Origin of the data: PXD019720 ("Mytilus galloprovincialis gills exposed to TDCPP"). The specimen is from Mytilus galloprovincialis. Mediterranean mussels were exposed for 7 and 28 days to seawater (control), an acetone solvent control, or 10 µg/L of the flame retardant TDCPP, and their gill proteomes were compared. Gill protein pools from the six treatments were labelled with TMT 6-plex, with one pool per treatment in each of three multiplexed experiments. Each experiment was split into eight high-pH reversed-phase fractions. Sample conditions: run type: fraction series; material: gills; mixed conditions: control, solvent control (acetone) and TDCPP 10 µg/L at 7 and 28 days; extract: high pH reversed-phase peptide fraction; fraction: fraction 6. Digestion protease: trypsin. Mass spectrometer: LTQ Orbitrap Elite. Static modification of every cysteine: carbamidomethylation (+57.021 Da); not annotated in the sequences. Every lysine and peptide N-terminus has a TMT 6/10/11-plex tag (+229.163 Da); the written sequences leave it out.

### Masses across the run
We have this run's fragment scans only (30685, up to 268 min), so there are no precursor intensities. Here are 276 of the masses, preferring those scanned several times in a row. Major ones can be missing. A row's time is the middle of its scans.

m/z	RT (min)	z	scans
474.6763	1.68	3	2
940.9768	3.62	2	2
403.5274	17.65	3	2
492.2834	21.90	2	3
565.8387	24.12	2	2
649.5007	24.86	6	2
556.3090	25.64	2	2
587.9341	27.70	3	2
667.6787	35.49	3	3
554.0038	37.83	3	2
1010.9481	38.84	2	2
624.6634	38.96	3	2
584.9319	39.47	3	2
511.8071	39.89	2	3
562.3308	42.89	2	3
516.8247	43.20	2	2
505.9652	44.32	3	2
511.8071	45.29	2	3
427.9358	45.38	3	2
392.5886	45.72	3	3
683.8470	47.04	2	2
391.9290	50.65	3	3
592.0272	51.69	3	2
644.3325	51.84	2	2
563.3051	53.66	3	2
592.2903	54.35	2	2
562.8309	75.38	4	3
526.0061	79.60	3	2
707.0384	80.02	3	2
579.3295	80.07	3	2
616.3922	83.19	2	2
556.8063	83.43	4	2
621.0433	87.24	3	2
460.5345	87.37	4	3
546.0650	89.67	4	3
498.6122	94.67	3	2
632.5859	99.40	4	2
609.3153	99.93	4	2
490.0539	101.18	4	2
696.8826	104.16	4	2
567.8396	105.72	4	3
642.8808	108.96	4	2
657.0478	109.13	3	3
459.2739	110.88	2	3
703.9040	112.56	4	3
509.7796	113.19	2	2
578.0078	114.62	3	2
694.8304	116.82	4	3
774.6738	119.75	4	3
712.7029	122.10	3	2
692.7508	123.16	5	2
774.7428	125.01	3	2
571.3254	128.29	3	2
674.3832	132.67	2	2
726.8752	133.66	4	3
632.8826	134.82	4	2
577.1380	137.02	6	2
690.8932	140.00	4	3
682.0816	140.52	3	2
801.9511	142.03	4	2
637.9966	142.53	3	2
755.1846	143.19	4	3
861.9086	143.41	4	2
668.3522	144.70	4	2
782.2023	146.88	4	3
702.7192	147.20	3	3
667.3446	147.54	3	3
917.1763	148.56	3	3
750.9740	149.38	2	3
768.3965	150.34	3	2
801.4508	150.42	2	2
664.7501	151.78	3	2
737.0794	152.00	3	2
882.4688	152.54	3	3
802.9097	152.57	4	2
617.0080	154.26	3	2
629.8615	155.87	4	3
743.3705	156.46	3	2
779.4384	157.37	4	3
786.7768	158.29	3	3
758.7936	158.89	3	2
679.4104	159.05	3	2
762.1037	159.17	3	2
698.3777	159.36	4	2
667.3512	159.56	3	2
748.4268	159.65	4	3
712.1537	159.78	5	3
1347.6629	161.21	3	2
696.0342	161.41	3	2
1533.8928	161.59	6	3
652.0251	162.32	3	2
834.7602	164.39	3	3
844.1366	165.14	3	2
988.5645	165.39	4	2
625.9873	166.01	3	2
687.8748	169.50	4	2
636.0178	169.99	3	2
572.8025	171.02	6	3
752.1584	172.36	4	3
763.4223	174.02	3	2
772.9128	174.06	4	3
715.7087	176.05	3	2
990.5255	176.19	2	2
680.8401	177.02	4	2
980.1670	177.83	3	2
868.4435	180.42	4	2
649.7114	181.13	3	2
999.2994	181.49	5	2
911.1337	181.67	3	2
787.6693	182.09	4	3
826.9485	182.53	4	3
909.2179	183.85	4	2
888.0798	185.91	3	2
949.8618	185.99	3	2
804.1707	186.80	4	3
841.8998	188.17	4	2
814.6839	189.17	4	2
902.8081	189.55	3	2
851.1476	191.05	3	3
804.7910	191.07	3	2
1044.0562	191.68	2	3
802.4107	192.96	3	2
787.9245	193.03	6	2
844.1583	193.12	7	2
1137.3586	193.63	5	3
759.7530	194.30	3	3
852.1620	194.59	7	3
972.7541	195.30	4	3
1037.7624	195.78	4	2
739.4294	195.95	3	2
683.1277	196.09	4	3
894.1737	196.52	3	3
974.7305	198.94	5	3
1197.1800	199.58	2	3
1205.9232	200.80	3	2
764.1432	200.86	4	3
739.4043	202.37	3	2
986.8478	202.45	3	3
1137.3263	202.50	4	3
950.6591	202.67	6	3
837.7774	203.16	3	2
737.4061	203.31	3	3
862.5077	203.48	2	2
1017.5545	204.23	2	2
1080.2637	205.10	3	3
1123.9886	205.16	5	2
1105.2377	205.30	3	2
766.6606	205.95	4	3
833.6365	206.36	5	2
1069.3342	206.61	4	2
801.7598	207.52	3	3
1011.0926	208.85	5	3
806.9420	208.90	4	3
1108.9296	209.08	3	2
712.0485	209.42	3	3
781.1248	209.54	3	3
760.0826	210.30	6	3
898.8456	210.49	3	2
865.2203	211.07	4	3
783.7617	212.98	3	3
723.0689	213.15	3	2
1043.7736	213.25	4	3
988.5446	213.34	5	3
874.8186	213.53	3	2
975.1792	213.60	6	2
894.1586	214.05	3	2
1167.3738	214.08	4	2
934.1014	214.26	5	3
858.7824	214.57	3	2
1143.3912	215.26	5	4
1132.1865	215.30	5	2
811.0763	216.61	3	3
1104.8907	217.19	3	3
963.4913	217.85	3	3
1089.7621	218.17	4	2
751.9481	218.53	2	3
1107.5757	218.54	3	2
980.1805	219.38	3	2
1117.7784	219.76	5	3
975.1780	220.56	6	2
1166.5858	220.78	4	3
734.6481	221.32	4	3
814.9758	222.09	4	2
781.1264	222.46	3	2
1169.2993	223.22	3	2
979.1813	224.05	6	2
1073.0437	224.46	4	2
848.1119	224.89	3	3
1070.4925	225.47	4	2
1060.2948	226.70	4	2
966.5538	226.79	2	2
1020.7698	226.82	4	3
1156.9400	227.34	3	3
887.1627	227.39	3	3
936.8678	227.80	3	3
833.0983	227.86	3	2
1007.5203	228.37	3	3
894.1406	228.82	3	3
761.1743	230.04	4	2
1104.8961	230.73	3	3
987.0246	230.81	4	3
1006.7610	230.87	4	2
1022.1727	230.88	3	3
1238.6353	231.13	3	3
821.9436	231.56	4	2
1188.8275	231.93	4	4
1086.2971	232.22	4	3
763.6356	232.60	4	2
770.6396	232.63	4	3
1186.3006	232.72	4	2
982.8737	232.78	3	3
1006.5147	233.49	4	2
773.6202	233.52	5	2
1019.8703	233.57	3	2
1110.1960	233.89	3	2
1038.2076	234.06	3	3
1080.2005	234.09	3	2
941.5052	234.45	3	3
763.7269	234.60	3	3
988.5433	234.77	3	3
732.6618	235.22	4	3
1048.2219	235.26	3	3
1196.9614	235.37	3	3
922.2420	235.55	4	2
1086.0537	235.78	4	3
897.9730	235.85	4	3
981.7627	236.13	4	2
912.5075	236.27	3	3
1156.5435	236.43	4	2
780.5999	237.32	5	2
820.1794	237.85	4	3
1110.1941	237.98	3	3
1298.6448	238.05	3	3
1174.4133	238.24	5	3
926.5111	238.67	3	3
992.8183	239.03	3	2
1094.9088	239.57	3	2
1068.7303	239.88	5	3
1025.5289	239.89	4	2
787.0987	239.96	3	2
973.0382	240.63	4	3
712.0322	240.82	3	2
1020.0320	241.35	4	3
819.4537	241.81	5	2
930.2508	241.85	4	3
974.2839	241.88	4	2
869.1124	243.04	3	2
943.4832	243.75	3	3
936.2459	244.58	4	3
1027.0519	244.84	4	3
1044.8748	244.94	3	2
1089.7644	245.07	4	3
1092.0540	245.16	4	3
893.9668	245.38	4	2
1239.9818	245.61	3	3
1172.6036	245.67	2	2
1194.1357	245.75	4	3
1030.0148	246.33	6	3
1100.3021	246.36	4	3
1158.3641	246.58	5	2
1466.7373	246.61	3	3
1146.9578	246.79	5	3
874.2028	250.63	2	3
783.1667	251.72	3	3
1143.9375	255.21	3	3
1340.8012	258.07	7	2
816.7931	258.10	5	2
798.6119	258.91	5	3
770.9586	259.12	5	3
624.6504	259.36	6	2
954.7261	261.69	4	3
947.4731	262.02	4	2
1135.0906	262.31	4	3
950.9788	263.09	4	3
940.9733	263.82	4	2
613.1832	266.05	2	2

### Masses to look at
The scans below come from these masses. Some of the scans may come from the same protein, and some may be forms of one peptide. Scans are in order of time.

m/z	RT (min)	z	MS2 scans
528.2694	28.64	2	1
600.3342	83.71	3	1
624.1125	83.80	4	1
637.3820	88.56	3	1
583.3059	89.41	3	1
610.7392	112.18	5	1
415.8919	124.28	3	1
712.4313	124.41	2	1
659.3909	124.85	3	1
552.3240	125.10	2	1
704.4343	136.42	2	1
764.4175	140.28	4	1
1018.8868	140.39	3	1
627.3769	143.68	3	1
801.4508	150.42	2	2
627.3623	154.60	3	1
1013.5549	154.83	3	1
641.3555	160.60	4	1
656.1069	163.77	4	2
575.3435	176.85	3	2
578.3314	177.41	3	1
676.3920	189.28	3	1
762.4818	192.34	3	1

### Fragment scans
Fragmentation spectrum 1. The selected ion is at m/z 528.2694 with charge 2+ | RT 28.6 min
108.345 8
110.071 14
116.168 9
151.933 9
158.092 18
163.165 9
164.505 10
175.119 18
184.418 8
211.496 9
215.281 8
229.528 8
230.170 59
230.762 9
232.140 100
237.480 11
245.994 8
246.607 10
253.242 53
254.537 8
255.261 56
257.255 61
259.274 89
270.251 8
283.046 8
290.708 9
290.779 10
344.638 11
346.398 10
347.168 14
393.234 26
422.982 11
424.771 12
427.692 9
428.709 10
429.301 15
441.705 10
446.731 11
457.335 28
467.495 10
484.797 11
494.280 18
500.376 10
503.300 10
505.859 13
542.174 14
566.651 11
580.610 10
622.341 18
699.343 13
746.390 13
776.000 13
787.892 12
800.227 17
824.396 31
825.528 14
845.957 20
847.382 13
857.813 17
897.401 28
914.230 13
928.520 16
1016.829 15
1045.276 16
Annotated peaks: 175.119 (y1), 232.140 (y2), 393.234 (b1), 494.280 (b2), 824.396 (b5), 158.092 (y1-NH3), 230.170 (cleaved tag)
Proposed peptide: YTNSEGR 85%

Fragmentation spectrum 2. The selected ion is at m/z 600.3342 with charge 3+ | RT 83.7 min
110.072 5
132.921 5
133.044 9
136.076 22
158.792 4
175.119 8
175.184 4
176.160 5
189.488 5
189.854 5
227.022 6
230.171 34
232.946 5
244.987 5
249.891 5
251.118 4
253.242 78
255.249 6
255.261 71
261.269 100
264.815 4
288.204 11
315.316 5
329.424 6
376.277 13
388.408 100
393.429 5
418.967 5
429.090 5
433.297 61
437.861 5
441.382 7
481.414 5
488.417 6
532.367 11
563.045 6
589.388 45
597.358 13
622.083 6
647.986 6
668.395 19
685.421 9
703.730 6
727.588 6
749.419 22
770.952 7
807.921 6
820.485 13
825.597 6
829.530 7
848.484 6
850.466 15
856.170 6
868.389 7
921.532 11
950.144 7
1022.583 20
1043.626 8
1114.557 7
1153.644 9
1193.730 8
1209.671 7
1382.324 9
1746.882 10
Annotated peaks: 376.277 (y1), 433.297 (y2), 532.367 (y3), 589.388 (y4), 749.419 (y5), 850.466 (y6), 685.421 (b4), 848.484 (b5), 597.358 (b3-NH3), 668.395 (b4-NH3), 820.485 (a5), 133.044 (imm C(cam)), 136.076 (imm Y), 230.171 (cleaved tag)
Proposed peptide: RIDAYTTCGVGK 99%

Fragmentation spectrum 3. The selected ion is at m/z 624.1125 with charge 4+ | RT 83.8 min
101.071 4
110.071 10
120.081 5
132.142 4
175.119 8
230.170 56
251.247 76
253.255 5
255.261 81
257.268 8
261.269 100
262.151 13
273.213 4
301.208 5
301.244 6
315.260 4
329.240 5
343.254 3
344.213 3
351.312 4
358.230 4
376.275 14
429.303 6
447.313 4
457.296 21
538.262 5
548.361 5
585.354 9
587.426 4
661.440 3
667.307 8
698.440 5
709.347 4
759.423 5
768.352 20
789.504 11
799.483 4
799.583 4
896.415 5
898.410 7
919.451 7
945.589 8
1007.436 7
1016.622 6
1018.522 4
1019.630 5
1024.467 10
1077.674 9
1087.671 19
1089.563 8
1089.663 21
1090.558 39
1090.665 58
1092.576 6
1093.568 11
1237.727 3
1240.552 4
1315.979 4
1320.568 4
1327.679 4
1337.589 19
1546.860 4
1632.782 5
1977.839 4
Annotated peaks: 175.119 (y1), 262.151 (y2), 538.262 (y4), 667.307 (y5), 768.352 (y6), 896.415 (y7), 1024.467 (y8), 1240.552 (y10), 1337.589 (y11), 587.426 (b1), 799.583 (b3), 1007.436 (y8-NH3), 1320.568 (y11-NH3), 101.071 (imm Q), 120.081 (imm F), 230.170 (cleaved tag)
Proposed peptide: KLVKPTDQQTEFESR 90%

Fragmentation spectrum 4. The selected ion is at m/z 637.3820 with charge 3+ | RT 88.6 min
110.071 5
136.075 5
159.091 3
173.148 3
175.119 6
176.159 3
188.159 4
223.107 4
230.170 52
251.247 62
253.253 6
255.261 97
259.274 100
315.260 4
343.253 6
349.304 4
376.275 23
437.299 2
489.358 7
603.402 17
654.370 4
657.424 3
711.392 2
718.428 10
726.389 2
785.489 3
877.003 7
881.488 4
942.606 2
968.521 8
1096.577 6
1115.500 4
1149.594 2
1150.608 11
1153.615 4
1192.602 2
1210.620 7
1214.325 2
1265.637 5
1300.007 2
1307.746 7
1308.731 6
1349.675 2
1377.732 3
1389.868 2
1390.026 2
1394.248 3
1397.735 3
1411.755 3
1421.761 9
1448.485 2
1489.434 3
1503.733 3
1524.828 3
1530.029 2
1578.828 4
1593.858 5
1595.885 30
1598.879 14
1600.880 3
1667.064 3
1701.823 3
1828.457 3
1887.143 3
Annotated peaks: 376.275 (y1), 489.358 (y2), 603.402 (y3), 718.428 (y4), 881.488 (y5), 968.521 (y6), 1096.577 (y8), 1210.620 (y9), 343.253 (b1), 942.606 (b5), 1307.746 (b8), 654.370 (b8++), 1421.761 (b9), 711.392 (b9++), 1192.602 (y9-H2O), 315.260 (a1), 136.075 (imm Y), 230.170 (cleaved tag)
Proposed peptide: LKNGASYDNIK 99%

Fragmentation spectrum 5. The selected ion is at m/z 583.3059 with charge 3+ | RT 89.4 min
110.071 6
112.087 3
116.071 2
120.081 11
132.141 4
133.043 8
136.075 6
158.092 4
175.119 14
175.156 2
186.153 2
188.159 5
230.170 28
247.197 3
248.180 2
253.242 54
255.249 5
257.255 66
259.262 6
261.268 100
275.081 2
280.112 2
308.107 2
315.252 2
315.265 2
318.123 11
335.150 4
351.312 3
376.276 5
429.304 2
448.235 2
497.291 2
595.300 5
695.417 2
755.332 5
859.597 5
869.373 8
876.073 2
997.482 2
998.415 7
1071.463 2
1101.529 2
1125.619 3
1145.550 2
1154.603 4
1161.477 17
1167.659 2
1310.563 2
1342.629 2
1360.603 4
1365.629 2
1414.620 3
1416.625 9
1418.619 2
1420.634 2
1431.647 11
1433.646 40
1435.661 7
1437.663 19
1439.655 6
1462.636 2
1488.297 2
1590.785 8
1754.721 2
Annotated peaks: 175.119 (y1), 335.150 (y2), 448.235 (y3), 595.300 (y4), 755.332 (y5), 869.373 (y6), 998.415 (y7), 1161.477 (y8), 497.291 (b4++), 158.092 (y1-NH3), 318.123 (y2-NH3), 112.087 (imm R-NH3), 120.081 (imm F), 133.043 (imm C(cam)), 136.075 (imm Y), 230.170 (cleaved tag)
Proposed peptide: KYENCFLCR 99%

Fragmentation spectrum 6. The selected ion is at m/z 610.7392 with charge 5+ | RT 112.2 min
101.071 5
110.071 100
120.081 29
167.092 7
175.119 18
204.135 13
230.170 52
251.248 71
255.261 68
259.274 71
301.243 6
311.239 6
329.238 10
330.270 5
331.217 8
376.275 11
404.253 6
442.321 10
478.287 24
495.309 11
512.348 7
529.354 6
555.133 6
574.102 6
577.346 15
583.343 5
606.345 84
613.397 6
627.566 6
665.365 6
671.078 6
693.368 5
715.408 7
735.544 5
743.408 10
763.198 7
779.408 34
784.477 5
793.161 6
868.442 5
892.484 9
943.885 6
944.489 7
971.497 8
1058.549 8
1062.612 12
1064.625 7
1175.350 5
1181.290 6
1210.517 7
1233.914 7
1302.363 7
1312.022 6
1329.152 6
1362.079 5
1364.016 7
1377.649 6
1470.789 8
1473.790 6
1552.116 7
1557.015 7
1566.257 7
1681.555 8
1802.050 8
Annotated peaks: 175.119 (y1), 779.408 (y7), 892.484 (y8), 331.217 (b1), 478.287 (b2), 606.345 (b3), 743.408 (b4), 971.497 (b6), 715.408 (a4), 101.071 (imm Q), 110.071 (imm H), 120.081 (imm F), 230.170 (cleaved tag)
Proposed peptide: TFQHLDKNEDNKLSAAEFVR 90%

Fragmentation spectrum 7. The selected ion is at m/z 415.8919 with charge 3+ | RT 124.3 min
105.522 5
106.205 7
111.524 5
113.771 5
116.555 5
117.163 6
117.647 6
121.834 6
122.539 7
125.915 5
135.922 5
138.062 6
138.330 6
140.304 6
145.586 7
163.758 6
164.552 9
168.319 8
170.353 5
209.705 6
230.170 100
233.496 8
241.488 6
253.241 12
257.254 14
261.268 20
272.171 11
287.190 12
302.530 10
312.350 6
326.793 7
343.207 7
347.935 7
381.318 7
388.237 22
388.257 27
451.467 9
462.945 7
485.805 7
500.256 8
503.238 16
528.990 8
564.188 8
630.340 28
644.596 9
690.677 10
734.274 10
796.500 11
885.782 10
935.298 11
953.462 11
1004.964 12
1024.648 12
Annotated peaks: 272.171 (y2), 343.207 (y3), 503.238 (y4), 630.340 (b3), 388.257 (a1), 230.170 (cleaved tag)
Proposed peptide: WVDICAPR 95%

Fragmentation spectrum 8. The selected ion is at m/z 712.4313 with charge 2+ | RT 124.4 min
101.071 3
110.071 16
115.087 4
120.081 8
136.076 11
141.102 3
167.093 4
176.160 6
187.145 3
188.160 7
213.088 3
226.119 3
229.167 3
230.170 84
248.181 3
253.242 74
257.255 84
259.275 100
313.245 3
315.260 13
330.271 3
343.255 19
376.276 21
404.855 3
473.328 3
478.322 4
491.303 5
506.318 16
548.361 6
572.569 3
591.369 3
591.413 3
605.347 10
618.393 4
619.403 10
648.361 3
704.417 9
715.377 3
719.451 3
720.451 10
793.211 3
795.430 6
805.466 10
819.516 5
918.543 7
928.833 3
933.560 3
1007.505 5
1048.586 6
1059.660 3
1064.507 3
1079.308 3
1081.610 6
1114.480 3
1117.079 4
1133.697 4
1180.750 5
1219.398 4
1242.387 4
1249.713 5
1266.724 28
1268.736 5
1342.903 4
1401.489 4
Annotated peaks: 376.276 (y1), 491.303 (y2), 605.347 (y3), 704.417 (y4), 805.466 (y5), 918.543 (y6), 1081.610 (y7), 343.255 (b1), 506.318 (b2), 619.403 (b3), 720.451 (b4), 819.516 (b5), 933.560 (b6), 1048.586 (b7), 315.260 (a1), 478.322 (a2), 591.413 (a3), 136.076 (imm Y), 230.170 (cleaved tag)
Proposed peptide: LYLTVNDK 99%

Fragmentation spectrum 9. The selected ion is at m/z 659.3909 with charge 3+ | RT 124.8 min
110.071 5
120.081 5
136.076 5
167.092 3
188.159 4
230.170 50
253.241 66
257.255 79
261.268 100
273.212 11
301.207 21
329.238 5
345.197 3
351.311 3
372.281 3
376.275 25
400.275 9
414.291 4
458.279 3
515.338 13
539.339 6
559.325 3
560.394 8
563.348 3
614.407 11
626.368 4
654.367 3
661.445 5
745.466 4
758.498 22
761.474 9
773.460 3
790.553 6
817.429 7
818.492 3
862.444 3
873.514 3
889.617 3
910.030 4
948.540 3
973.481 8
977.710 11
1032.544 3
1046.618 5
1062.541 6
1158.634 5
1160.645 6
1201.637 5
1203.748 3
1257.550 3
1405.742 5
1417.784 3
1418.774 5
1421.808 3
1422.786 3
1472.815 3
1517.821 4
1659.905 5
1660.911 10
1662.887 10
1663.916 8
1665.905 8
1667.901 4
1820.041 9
Annotated peaks: 376.275 (y1), 560.394 (y3), 661.445 (y4), 758.498 (y5), 873.514 (y6), 559.325 (y13+++), 301.207 (b1), 414.291 (b2), 515.338 (b3), 614.407 (b4), 761.474 (b5), 818.492 (b6), 1201.637 (b9-NH3), 273.212 (a1), 120.081 (imm F), 230.170 (cleaved tag)
Proposed peptide: AITVFGERDPTAIK 99%

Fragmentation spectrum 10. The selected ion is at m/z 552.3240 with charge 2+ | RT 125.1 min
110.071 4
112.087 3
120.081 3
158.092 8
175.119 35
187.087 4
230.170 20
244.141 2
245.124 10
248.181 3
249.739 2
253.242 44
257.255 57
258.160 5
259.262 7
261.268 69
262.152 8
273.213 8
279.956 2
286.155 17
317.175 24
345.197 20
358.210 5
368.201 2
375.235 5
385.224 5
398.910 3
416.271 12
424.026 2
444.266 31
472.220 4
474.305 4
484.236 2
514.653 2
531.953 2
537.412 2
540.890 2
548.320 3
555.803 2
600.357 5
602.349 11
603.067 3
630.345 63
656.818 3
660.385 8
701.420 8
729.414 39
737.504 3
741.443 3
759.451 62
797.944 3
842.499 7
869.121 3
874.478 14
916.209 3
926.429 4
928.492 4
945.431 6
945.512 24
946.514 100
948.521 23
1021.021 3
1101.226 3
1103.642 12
Annotated peaks: 175.119 (y1), 262.152 (y2), 375.235 (y3), 474.305 (y4), 660.385 (y5), 759.451 (y6), 345.197 (b1), 444.266 (b2), 630.345 (b3), 729.414 (b4), 842.499 (b5), 158.092 (y1-NH3), 244.141 (y2-H2O), 245.124 (y2-NH3), 358.210 (y3-NH3), 741.443 (y6-H2O), 416.271 (a2), 602.349 (a3), 701.420 (a4), 1103.642 (p), 385.224 (internal VWV), 112.087 (imm R-NH3), 230.170 (cleaved tag)
Proposed peptide: DVWVLSR 99%

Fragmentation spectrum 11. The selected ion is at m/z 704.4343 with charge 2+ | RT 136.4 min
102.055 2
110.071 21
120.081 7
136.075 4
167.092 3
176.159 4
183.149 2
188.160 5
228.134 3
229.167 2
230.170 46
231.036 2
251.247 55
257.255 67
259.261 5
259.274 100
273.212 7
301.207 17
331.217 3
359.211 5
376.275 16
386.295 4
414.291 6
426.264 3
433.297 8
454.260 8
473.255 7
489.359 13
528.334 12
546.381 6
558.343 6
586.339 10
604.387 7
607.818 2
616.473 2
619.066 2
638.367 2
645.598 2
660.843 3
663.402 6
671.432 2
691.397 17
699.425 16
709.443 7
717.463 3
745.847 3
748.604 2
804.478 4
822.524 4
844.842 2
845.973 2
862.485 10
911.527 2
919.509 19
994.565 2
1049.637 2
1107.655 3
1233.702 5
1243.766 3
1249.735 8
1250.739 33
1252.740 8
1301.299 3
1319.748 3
Annotated peaks: 376.275 (y1), 489.359 (y2), 604.387 (y3), 717.463 (y4), 994.565 (y6), 1107.655 (y7), 301.207 (b1), 414.291 (b2), 528.334 (b3), 691.397 (b4), 804.478 (b5), 919.509 (b6), 273.212 (a1), 386.295 (a2), 663.402 (a4), 136.075 (imm Y), 230.170 (cleaved tag)
Proposed peptide: AINYIDLK 99%

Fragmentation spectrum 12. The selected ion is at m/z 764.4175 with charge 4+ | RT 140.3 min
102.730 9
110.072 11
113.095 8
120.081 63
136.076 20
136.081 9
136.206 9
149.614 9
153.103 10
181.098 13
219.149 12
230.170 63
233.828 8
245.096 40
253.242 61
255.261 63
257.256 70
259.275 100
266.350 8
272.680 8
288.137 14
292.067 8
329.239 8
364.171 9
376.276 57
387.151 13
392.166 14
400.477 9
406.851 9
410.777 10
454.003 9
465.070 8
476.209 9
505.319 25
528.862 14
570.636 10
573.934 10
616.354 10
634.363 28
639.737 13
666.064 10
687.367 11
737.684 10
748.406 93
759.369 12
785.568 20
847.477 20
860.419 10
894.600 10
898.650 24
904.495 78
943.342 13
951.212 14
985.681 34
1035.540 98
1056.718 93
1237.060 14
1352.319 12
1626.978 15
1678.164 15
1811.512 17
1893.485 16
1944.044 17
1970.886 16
Annotated peaks: 376.276 (y1), 505.319 (y2), 634.363 (y3), 748.406 (y4), 847.477 (y5), 904.495 (y6), 1035.540 (y7), 785.568 (b3), 898.650 (b4), 985.681 (b5), 1056.718 (b6), 528.862 (b6++), 616.354 (y3-H2O), 245.096 (internal PM(ox)), 288.137 (internal VMG), 387.151 (internal PSSD), 392.166 (internal PM(ox)F), 120.081 (imm F), 230.170 (cleaved tag)
Proposed peptide: KVVISAPSSDSPM(ox)FVMGVNEEK 95%

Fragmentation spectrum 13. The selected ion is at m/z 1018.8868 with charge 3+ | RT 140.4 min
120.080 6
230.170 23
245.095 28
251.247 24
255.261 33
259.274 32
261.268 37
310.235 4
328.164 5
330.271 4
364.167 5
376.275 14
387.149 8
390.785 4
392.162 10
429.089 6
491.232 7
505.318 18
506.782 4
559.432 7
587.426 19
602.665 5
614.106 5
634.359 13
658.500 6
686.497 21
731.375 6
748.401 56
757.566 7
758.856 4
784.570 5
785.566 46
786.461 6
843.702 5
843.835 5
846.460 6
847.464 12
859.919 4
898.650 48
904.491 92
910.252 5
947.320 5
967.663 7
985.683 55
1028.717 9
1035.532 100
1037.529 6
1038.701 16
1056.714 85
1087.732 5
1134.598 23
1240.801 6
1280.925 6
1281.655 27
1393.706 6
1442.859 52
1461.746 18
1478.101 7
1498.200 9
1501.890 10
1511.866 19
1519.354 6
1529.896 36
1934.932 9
The same neutral mass as scan 12, at another charge and at about the same time. Recurring here: that scan's b6, y1, y2, y3, y4, y5, y6 and y7.
Annotated peaks: 376.275 (y1), 505.318 (y2), 634.359 (y3), 748.401 (y4), 847.464 (y5), 904.491 (y6), 1035.532 (y7), 1134.598 (y8), 1281.655 (y9), 587.426 (b1), 686.497 (b2), 785.566 (b3), 898.650 (b4), 985.683 (b5), 1056.714 (b6), 1240.801 (b8), 1442.859 (b10), 1529.896 (b11), 731.375 (y4-NH3), 1934.932 (y16-CH4SO), 967.663 (b5-H2O), 1038.701 (b6-H2O), 1511.866 (b11-H2O), 559.432 (a1), 658.500 (a2), 757.566 (a3), 1028.717 (a6), 1501.890 (a11), 245.095 (internal PM(ox)), 387.149 (internal PSSD), 392.162 (internal PM(ox)F), 491.232 (internal PM(ox)FV), 120.080 (imm F), 230.170 (cleaved tag)
Proposed peptide: KVVISAPSSDSPM(ox)FVMGVNEEK 99%

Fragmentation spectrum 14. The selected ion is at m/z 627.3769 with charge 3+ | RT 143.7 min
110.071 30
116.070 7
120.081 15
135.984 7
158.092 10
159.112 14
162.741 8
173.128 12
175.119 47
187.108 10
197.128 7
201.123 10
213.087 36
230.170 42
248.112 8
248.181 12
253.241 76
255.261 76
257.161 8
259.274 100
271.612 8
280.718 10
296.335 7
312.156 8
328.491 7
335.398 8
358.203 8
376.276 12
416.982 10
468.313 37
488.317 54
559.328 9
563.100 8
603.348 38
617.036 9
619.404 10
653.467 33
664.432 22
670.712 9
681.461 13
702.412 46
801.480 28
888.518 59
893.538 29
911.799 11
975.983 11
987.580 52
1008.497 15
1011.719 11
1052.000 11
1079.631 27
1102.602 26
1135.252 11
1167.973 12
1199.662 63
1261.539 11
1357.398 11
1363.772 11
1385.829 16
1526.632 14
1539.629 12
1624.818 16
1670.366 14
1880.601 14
Annotated peaks: 175.119 (y1), 488.317 (y4), 603.348 (y5), 702.412 (y6), 801.480 (y7), 888.518 (y8), 987.580 (y9), 1102.602 (y10), 1199.662 (y11), 681.461 (b4), 893.538 (b6), 1079.631 (b8), 158.092 (y1-NH3), 257.161 (y2-NH3), 358.203 (y3-NH3), 468.313 (b2-NH3), 664.432 (b4-NH3), 653.467 (a4), 159.112 (internal VS-CO), 173.128 (internal TV-CO), 187.108 (internal VS), 197.128 (internal VP), 201.123 (internal TV), 213.087 (internal PD), 312.156 (internal VPD), 230.170 (cleaved tag)
Proposed peptide: RVPVPDVSVVDLTVR 99%

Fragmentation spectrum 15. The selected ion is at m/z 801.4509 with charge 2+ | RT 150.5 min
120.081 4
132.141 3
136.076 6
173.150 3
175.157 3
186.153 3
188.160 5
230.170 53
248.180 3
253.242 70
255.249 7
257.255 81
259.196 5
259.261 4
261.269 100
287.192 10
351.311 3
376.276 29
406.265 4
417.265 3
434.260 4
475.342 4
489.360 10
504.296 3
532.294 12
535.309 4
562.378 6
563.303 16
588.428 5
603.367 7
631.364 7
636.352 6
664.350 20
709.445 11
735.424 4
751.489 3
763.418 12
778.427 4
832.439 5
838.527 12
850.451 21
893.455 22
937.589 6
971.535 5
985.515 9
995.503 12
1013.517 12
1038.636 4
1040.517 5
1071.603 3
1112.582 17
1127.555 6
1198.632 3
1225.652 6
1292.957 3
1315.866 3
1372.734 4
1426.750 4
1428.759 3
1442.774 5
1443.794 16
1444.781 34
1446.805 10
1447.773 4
Annotated peaks: 376.276 (y1), 475.342 (y2), 562.378 (y3), 709.445 (y4), 971.535 (y6), 287.192 (b1), 532.294 (b4), 631.364 (b5), 778.427 (b6), 893.455 (b7), 1040.517 (b8), 1127.555 (b9), 259.196 (a1), 417.265 (a3), 504.296 (a4), 603.367 (a5), 120.081 (imm F), 230.170 (cleaved tag)
Proposed peptide: GGTSVFDFSVK 99%

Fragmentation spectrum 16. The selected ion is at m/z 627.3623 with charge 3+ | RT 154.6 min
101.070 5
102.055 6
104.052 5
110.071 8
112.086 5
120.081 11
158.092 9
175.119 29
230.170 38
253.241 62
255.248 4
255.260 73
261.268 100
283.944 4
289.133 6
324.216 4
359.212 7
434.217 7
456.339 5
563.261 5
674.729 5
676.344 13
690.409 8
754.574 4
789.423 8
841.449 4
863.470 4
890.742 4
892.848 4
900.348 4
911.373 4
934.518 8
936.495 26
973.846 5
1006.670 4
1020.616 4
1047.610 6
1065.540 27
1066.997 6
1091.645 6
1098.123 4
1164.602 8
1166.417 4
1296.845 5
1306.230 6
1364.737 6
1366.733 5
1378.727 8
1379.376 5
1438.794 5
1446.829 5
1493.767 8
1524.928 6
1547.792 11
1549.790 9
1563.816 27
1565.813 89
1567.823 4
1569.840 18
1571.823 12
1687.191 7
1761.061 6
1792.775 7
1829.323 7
Annotated peaks: 175.119 (y1), 434.217 (y3), 563.261 (y4), 676.344 (y5), 789.423 (y6), 936.495 (y7), 1065.540 (y8), 1164.602 (y9), 359.212 (b1), 1091.645 (b5), 158.092 (y1-NH3), 289.133 (y2-NH3), 101.070 (imm Q), 102.055 (imm E), 104.052 (imm M), 112.086 (imm R-NH3), 120.081 (imm F), 230.170 (cleaved tag)
Proposed peptide: EKVEFILEQMR 99%

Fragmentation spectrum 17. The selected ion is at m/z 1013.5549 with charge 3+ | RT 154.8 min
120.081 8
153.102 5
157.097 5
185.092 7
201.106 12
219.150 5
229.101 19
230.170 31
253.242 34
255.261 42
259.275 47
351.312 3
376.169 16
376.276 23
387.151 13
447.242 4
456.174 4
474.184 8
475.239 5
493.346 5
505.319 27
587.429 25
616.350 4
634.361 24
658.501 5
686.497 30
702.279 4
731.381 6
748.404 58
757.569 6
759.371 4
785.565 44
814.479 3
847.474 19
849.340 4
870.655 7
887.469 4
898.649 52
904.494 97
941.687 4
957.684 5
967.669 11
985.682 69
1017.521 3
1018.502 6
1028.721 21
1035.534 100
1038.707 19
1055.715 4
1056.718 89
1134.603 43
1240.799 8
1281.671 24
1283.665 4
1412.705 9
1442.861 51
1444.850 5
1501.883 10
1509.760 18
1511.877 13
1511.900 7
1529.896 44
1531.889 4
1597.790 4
Relative to scan 13, this peptide measures about 16.00 Da lighter. Shared peaks include scan 13's y2, y3, y4, y5, y6, y7, y8 and y9.
Annotated peaks: 376.276 (y1), 505.319 (y2), 634.361 (y3), 748.404 (y4), 847.474 (y5), 904.494 (y6), 1035.534 (y7), 1134.603 (y8), 1281.671 (y9), 1412.705 (y10), 1509.760 (y11), 587.429 (b1), 686.497 (b2), 785.565 (b3), 898.649 (b4), 985.682 (b5), 493.346 (b5++), 1056.718 (b6), 1240.799 (b8), 1442.861 (b10), 1529.896 (b11), 616.350 (y3-H2O), 731.381 (y4-NH3), 887.469 (y6-NH3), 1017.521 (y7-H2O), 1018.502 (y7-NH3), 967.669 (b5-H2O), 1038.707 (b6-H2O), 1511.877 (b11-H2O), 658.501 (a2), 757.569 (a3), 870.655 (a4), 957.684 (a5), 1028.721 (a6), 157.097 (internal GV), 185.092 (internal PS), 201.106 (internal PM-CO), 229.101 (internal PM), 376.169 (internal PMF), 387.151 (internal PSSD), 474.184 (internal PSSDS), 475.239 (internal PMFV), 120.081 (imm F), 230.170 (cleaved tag)
Proposed peptide: KVVISAPSSDSPMFVMGVNEEK 99%

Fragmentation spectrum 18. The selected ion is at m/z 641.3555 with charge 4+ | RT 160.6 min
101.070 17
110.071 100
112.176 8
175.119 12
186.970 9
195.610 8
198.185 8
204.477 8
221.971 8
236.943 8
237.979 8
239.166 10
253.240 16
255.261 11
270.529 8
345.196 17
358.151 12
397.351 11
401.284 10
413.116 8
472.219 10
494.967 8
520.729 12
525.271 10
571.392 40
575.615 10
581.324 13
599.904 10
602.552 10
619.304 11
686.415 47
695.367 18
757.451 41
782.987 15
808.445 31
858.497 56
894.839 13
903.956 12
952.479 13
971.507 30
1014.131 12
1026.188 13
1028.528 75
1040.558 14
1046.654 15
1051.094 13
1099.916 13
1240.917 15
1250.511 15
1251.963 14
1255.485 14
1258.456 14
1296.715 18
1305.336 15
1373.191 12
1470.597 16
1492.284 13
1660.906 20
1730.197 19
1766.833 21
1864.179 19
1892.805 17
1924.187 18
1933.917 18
Annotated peaks: 175.119 (y1), 401.284 (y3), 571.392 (y5), 686.415 (y6), 757.451 (y7), 858.497 (y8), 345.196 (b1), 581.324 (b3), 695.367 (b4), 808.445 (b5), 971.507 (b6), 1028.528 (b7), 1040.558 (y10-NH3), 358.151 (internal YGH), 101.070 (imm Q), 110.071 (imm H)
Proposed peptide: DVHNIYGHLVQQATADGLILR 99%

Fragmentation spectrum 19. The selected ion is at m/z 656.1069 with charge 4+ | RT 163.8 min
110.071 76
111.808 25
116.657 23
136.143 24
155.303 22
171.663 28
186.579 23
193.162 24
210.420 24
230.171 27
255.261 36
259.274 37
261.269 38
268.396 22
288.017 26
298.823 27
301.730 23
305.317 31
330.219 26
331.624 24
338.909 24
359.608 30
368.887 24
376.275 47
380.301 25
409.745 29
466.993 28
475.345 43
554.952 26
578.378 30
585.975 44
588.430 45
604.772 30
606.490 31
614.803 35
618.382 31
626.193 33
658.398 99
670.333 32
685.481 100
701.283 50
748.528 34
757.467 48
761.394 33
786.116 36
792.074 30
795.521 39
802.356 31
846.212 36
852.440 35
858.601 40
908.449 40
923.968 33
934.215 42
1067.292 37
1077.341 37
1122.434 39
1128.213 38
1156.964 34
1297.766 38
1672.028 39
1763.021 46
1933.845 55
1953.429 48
Annotated peaks: 376.275 (y1), 475.345 (y2), 588.430 (y3), 685.481 (y4), 658.398 (b4), 757.467 (b5), 923.968 (y15-H2O++), 230.171 (cleaved tag)
Proposed peptide: DLTVVSNASCTTNCLAPLVK 90%

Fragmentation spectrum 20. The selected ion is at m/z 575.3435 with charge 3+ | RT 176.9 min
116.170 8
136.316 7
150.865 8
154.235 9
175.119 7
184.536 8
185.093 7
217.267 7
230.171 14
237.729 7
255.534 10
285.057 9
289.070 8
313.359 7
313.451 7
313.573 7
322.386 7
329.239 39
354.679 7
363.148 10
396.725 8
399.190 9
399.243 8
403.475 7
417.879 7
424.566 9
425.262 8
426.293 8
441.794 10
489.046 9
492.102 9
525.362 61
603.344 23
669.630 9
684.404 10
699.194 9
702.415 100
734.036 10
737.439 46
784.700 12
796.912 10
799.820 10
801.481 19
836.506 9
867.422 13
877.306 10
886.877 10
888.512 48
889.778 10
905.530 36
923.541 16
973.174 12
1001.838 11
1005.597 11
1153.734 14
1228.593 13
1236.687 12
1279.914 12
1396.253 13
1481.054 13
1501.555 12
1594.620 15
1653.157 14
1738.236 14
Relative to scan 14, this peptide measures about 156.10 Da lighter. Shared peaks include that scan's y1, y5, y6, y7 and y8. Shifted by that mass: scan 14's b4 to 525.362 (b3 here), b6 to 737.439 (b5 here), b8 to 923.541 (b7 here).
Annotated peaks: 175.119 (y1), 603.344 (y5), 702.415 (y6), 801.481 (y7), 888.512 (y8), 329.239 (b1), 426.293 (b2), 525.362 (b3), 737.439 (b5), 836.506 (b6), 923.541 (b7), 1236.687 (b10), 684.404 (y6-H2O), 905.530 (b7-H2O), 399.190 (internal PDVS), 230.171 (cleaved tag)
Proposed peptide: VPVPDVSVVDLTVR 99%

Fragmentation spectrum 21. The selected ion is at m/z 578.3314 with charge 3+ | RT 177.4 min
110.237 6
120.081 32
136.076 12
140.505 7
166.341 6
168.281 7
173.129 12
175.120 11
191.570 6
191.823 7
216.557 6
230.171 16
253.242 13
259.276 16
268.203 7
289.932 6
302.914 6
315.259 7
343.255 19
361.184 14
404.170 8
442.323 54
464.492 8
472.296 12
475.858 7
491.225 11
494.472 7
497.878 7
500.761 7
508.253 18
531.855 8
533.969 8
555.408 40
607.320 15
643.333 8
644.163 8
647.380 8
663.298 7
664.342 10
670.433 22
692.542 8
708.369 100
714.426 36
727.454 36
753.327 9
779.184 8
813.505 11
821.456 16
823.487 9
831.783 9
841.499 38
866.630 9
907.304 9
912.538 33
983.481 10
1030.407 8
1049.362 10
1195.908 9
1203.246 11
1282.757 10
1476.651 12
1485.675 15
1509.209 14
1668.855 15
Annotated peaks: 175.120 (y1), 361.184 (y3), 508.253 (y4), 607.320 (y5), 708.369 (y6), 821.456 (y7), 343.255 (b1), 442.323 (b2), 555.408 (b3), 670.433 (b4), 727.454 (b5), 841.499 (b6), 912.538 (b7), 491.225 (y4-NH3), 823.487 (b6-H2O), 315.259 (a1), 813.505 (a6), 120.081 (imm F), 230.171 (cleaved tag)
Proposed peptide: LVIN(deam)GNAITVFGER 99%

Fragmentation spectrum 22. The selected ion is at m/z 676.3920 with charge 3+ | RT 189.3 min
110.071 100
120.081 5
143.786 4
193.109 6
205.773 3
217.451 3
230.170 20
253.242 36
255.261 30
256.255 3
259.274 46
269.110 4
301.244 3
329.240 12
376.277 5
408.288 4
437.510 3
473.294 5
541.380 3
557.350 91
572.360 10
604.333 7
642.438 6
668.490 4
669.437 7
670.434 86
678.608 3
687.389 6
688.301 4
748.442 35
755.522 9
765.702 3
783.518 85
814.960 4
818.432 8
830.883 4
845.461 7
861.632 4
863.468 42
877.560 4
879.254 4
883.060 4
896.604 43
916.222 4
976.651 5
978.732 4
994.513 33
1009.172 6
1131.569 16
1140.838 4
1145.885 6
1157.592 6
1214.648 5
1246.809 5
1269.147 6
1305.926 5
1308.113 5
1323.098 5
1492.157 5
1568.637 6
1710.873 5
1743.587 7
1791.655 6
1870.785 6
Annotated peaks: 748.442 (y5), 863.468 (y6), 994.513 (y7), 1131.569 (y8), 329.240 (b1), 557.350 (b3), 670.434 (b4), 783.518 (b5), 896.604 (b6), 845.461 (y6-H2O), 301.244 (a1), 642.438 (a4), 755.522 (a5), 473.294 (internal N(deam)K), 572.360 (internal N(deam)KV), 604.333 (internal MN(deam)K), 687.389 (internal N(deam)KVD), 110.071 (imm H), 230.170 (cleaved tag)
Proposed peptide: VIDLLLHMN(deam)KVDSA 99%

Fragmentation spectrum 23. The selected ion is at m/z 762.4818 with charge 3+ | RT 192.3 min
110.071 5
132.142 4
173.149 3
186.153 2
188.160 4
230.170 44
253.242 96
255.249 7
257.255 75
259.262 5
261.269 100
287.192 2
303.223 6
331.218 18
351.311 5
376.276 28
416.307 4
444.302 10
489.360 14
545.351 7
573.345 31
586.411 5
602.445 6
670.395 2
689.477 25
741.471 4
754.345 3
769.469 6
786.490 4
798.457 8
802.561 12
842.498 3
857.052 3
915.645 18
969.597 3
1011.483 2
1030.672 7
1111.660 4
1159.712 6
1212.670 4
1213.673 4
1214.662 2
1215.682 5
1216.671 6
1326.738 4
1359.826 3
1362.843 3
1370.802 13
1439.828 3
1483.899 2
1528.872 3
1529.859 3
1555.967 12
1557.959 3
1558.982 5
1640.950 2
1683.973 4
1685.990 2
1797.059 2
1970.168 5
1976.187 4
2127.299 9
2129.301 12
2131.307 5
Annotated peaks: 376.276 (y1), 489.360 (y2), 602.445 (y3), 689.477 (y4), 802.561 (y5), 915.645 (y6), 1030.672 (y7), 1159.712 (y8), 857.052 (y11++), 331.218 (b1), 444.302 (b2), 573.345 (b3), 670.395 (b4), 769.469 (b5), 1370.802 (b8), 842.498 (b11++), 1797.059 (b12), 969.597 (y13-NH3++), 303.223 (a1), 416.307 (a2), 545.351 (a3), 741.471 (a5), 798.457 (internal PVKED), 230.170 (cleaved tag)
Proposed peptide: TIEPVKEDLLSLIK 75%

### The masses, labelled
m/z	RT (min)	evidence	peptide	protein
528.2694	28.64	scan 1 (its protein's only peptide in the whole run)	YTNSEGR	Uncharacterized protein (A0A8B6DAI7) (rests on one peptide)
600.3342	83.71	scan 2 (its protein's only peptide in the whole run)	RIDAYTTCGVGK	RNA helicase (A0A8B6E1R9) (rests on one peptide)
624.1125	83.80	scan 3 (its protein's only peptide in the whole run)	KLVKPTDQQTEFESR	Oxysterol-binding protein (A0A8B6HSA2) (rests on one peptide)
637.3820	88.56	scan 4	LKNGASYDNIK	a variant or close relative of Glyceraldehyde-3-phosphate dehydrogenase (A0A8B6DZ81)
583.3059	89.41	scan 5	KYENCFLCR	phosphoenolpyruvate carboxykinase (GTP) (A0A8B6CG53)
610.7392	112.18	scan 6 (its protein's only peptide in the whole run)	TFQHLDKNEDNKLSAAEFVR	EF-hand domain-containing protein (A0A8B6CRE6) (rests on one peptide)
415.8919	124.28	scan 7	WVDICAPR	phosphoenolpyruvate carboxykinase (GTP) (A0A8B6CG53)
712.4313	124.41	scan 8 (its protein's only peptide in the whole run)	LYLTVNDK	Tubulin-specific chaperone D (A0A8B6GFI1) (rests on one peptide)
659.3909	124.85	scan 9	AITVFGERDPTAIK	Glyceraldehyde-3-phosphate dehydrogenase (A0A8B6DZ81)
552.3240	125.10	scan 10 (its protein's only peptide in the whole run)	DVWVLSR	Aminopeptidase (A0A8B6HNS1) (rests on one peptide)
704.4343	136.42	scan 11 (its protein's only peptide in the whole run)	AINYIDLK	Formin-like protein (A0A8B6D545) (rests on one peptide)
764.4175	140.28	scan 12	KVVISAPSSDSPM(ox)FVMGVNEEK	Glyceraldehyde-3-phosphate dehydrogenase (A0A8B6DZ81)
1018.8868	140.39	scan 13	KVVISAPSSDSPM(ox)FVMGVNEEK	Glyceraldehyde-3-phosphate dehydrogenase (A0A8B6DZ81)
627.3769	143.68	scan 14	RVPVPDVSVVDLTVR	Glyceraldehyde-3-phosphate dehydrogenase (A0A8B6DZ81)
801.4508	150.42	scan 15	GGTSVFDFSVK	Erythrocyte membrane protein band 4.1 (A0A8B6FT17)
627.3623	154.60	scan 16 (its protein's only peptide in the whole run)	EKVEFILEQMR	26S proteasome regulatory subunit N5 (A0A8B6H6R5) (rests on one peptide)
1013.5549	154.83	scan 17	KVVISAPSSDSPMFVMGVNEEK	Glyceraldehyde-3-phosphate dehydrogenase (A0A8B6DZ81)
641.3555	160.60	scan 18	DVHNIYGHLVQQATADGLILR	Neutral alpha-glucosidase AB (A0A8B6E2Z9)
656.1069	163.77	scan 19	DLTVVSNASCTTNCLAPLVK	Glyceraldehyde-3-phosphate dehydrogenase (A0A8B6DZ81)
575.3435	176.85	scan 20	VPVPDVSVVDLTVR	Glyceraldehyde-3-phosphate dehydrogenase (A0A8B6DZ81)
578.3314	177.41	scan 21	LVIN(deam)GNAITVFGER	Glyceraldehyde-3-phosphate dehydrogenase (A0A8B6DZ81)
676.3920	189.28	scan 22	VIDLLLHMN(deam)KVDSA	Glyceraldehyde-3-phosphate dehydrogenase (A0A8B6DZ81)
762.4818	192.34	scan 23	TIEPVKEDLLSLIK (uncertain)	-

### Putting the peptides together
- Scans 4, 9, 12, 13, 14, 17, 19, 20, 21 and 22: 8 peptides of Glyceraldehyde-3-phosphate dehydrogenase (MGAL_10B004219, A0A8B6DZ81) or of its close relatives.
- Scans 5 and 7: 2 peptides of phosphoenolpyruvate carboxykinase (GTP) (MGAL_10B018446, A0A8B6CG53). These scans cover residues 55-62 and 92-100 of its 646 residues.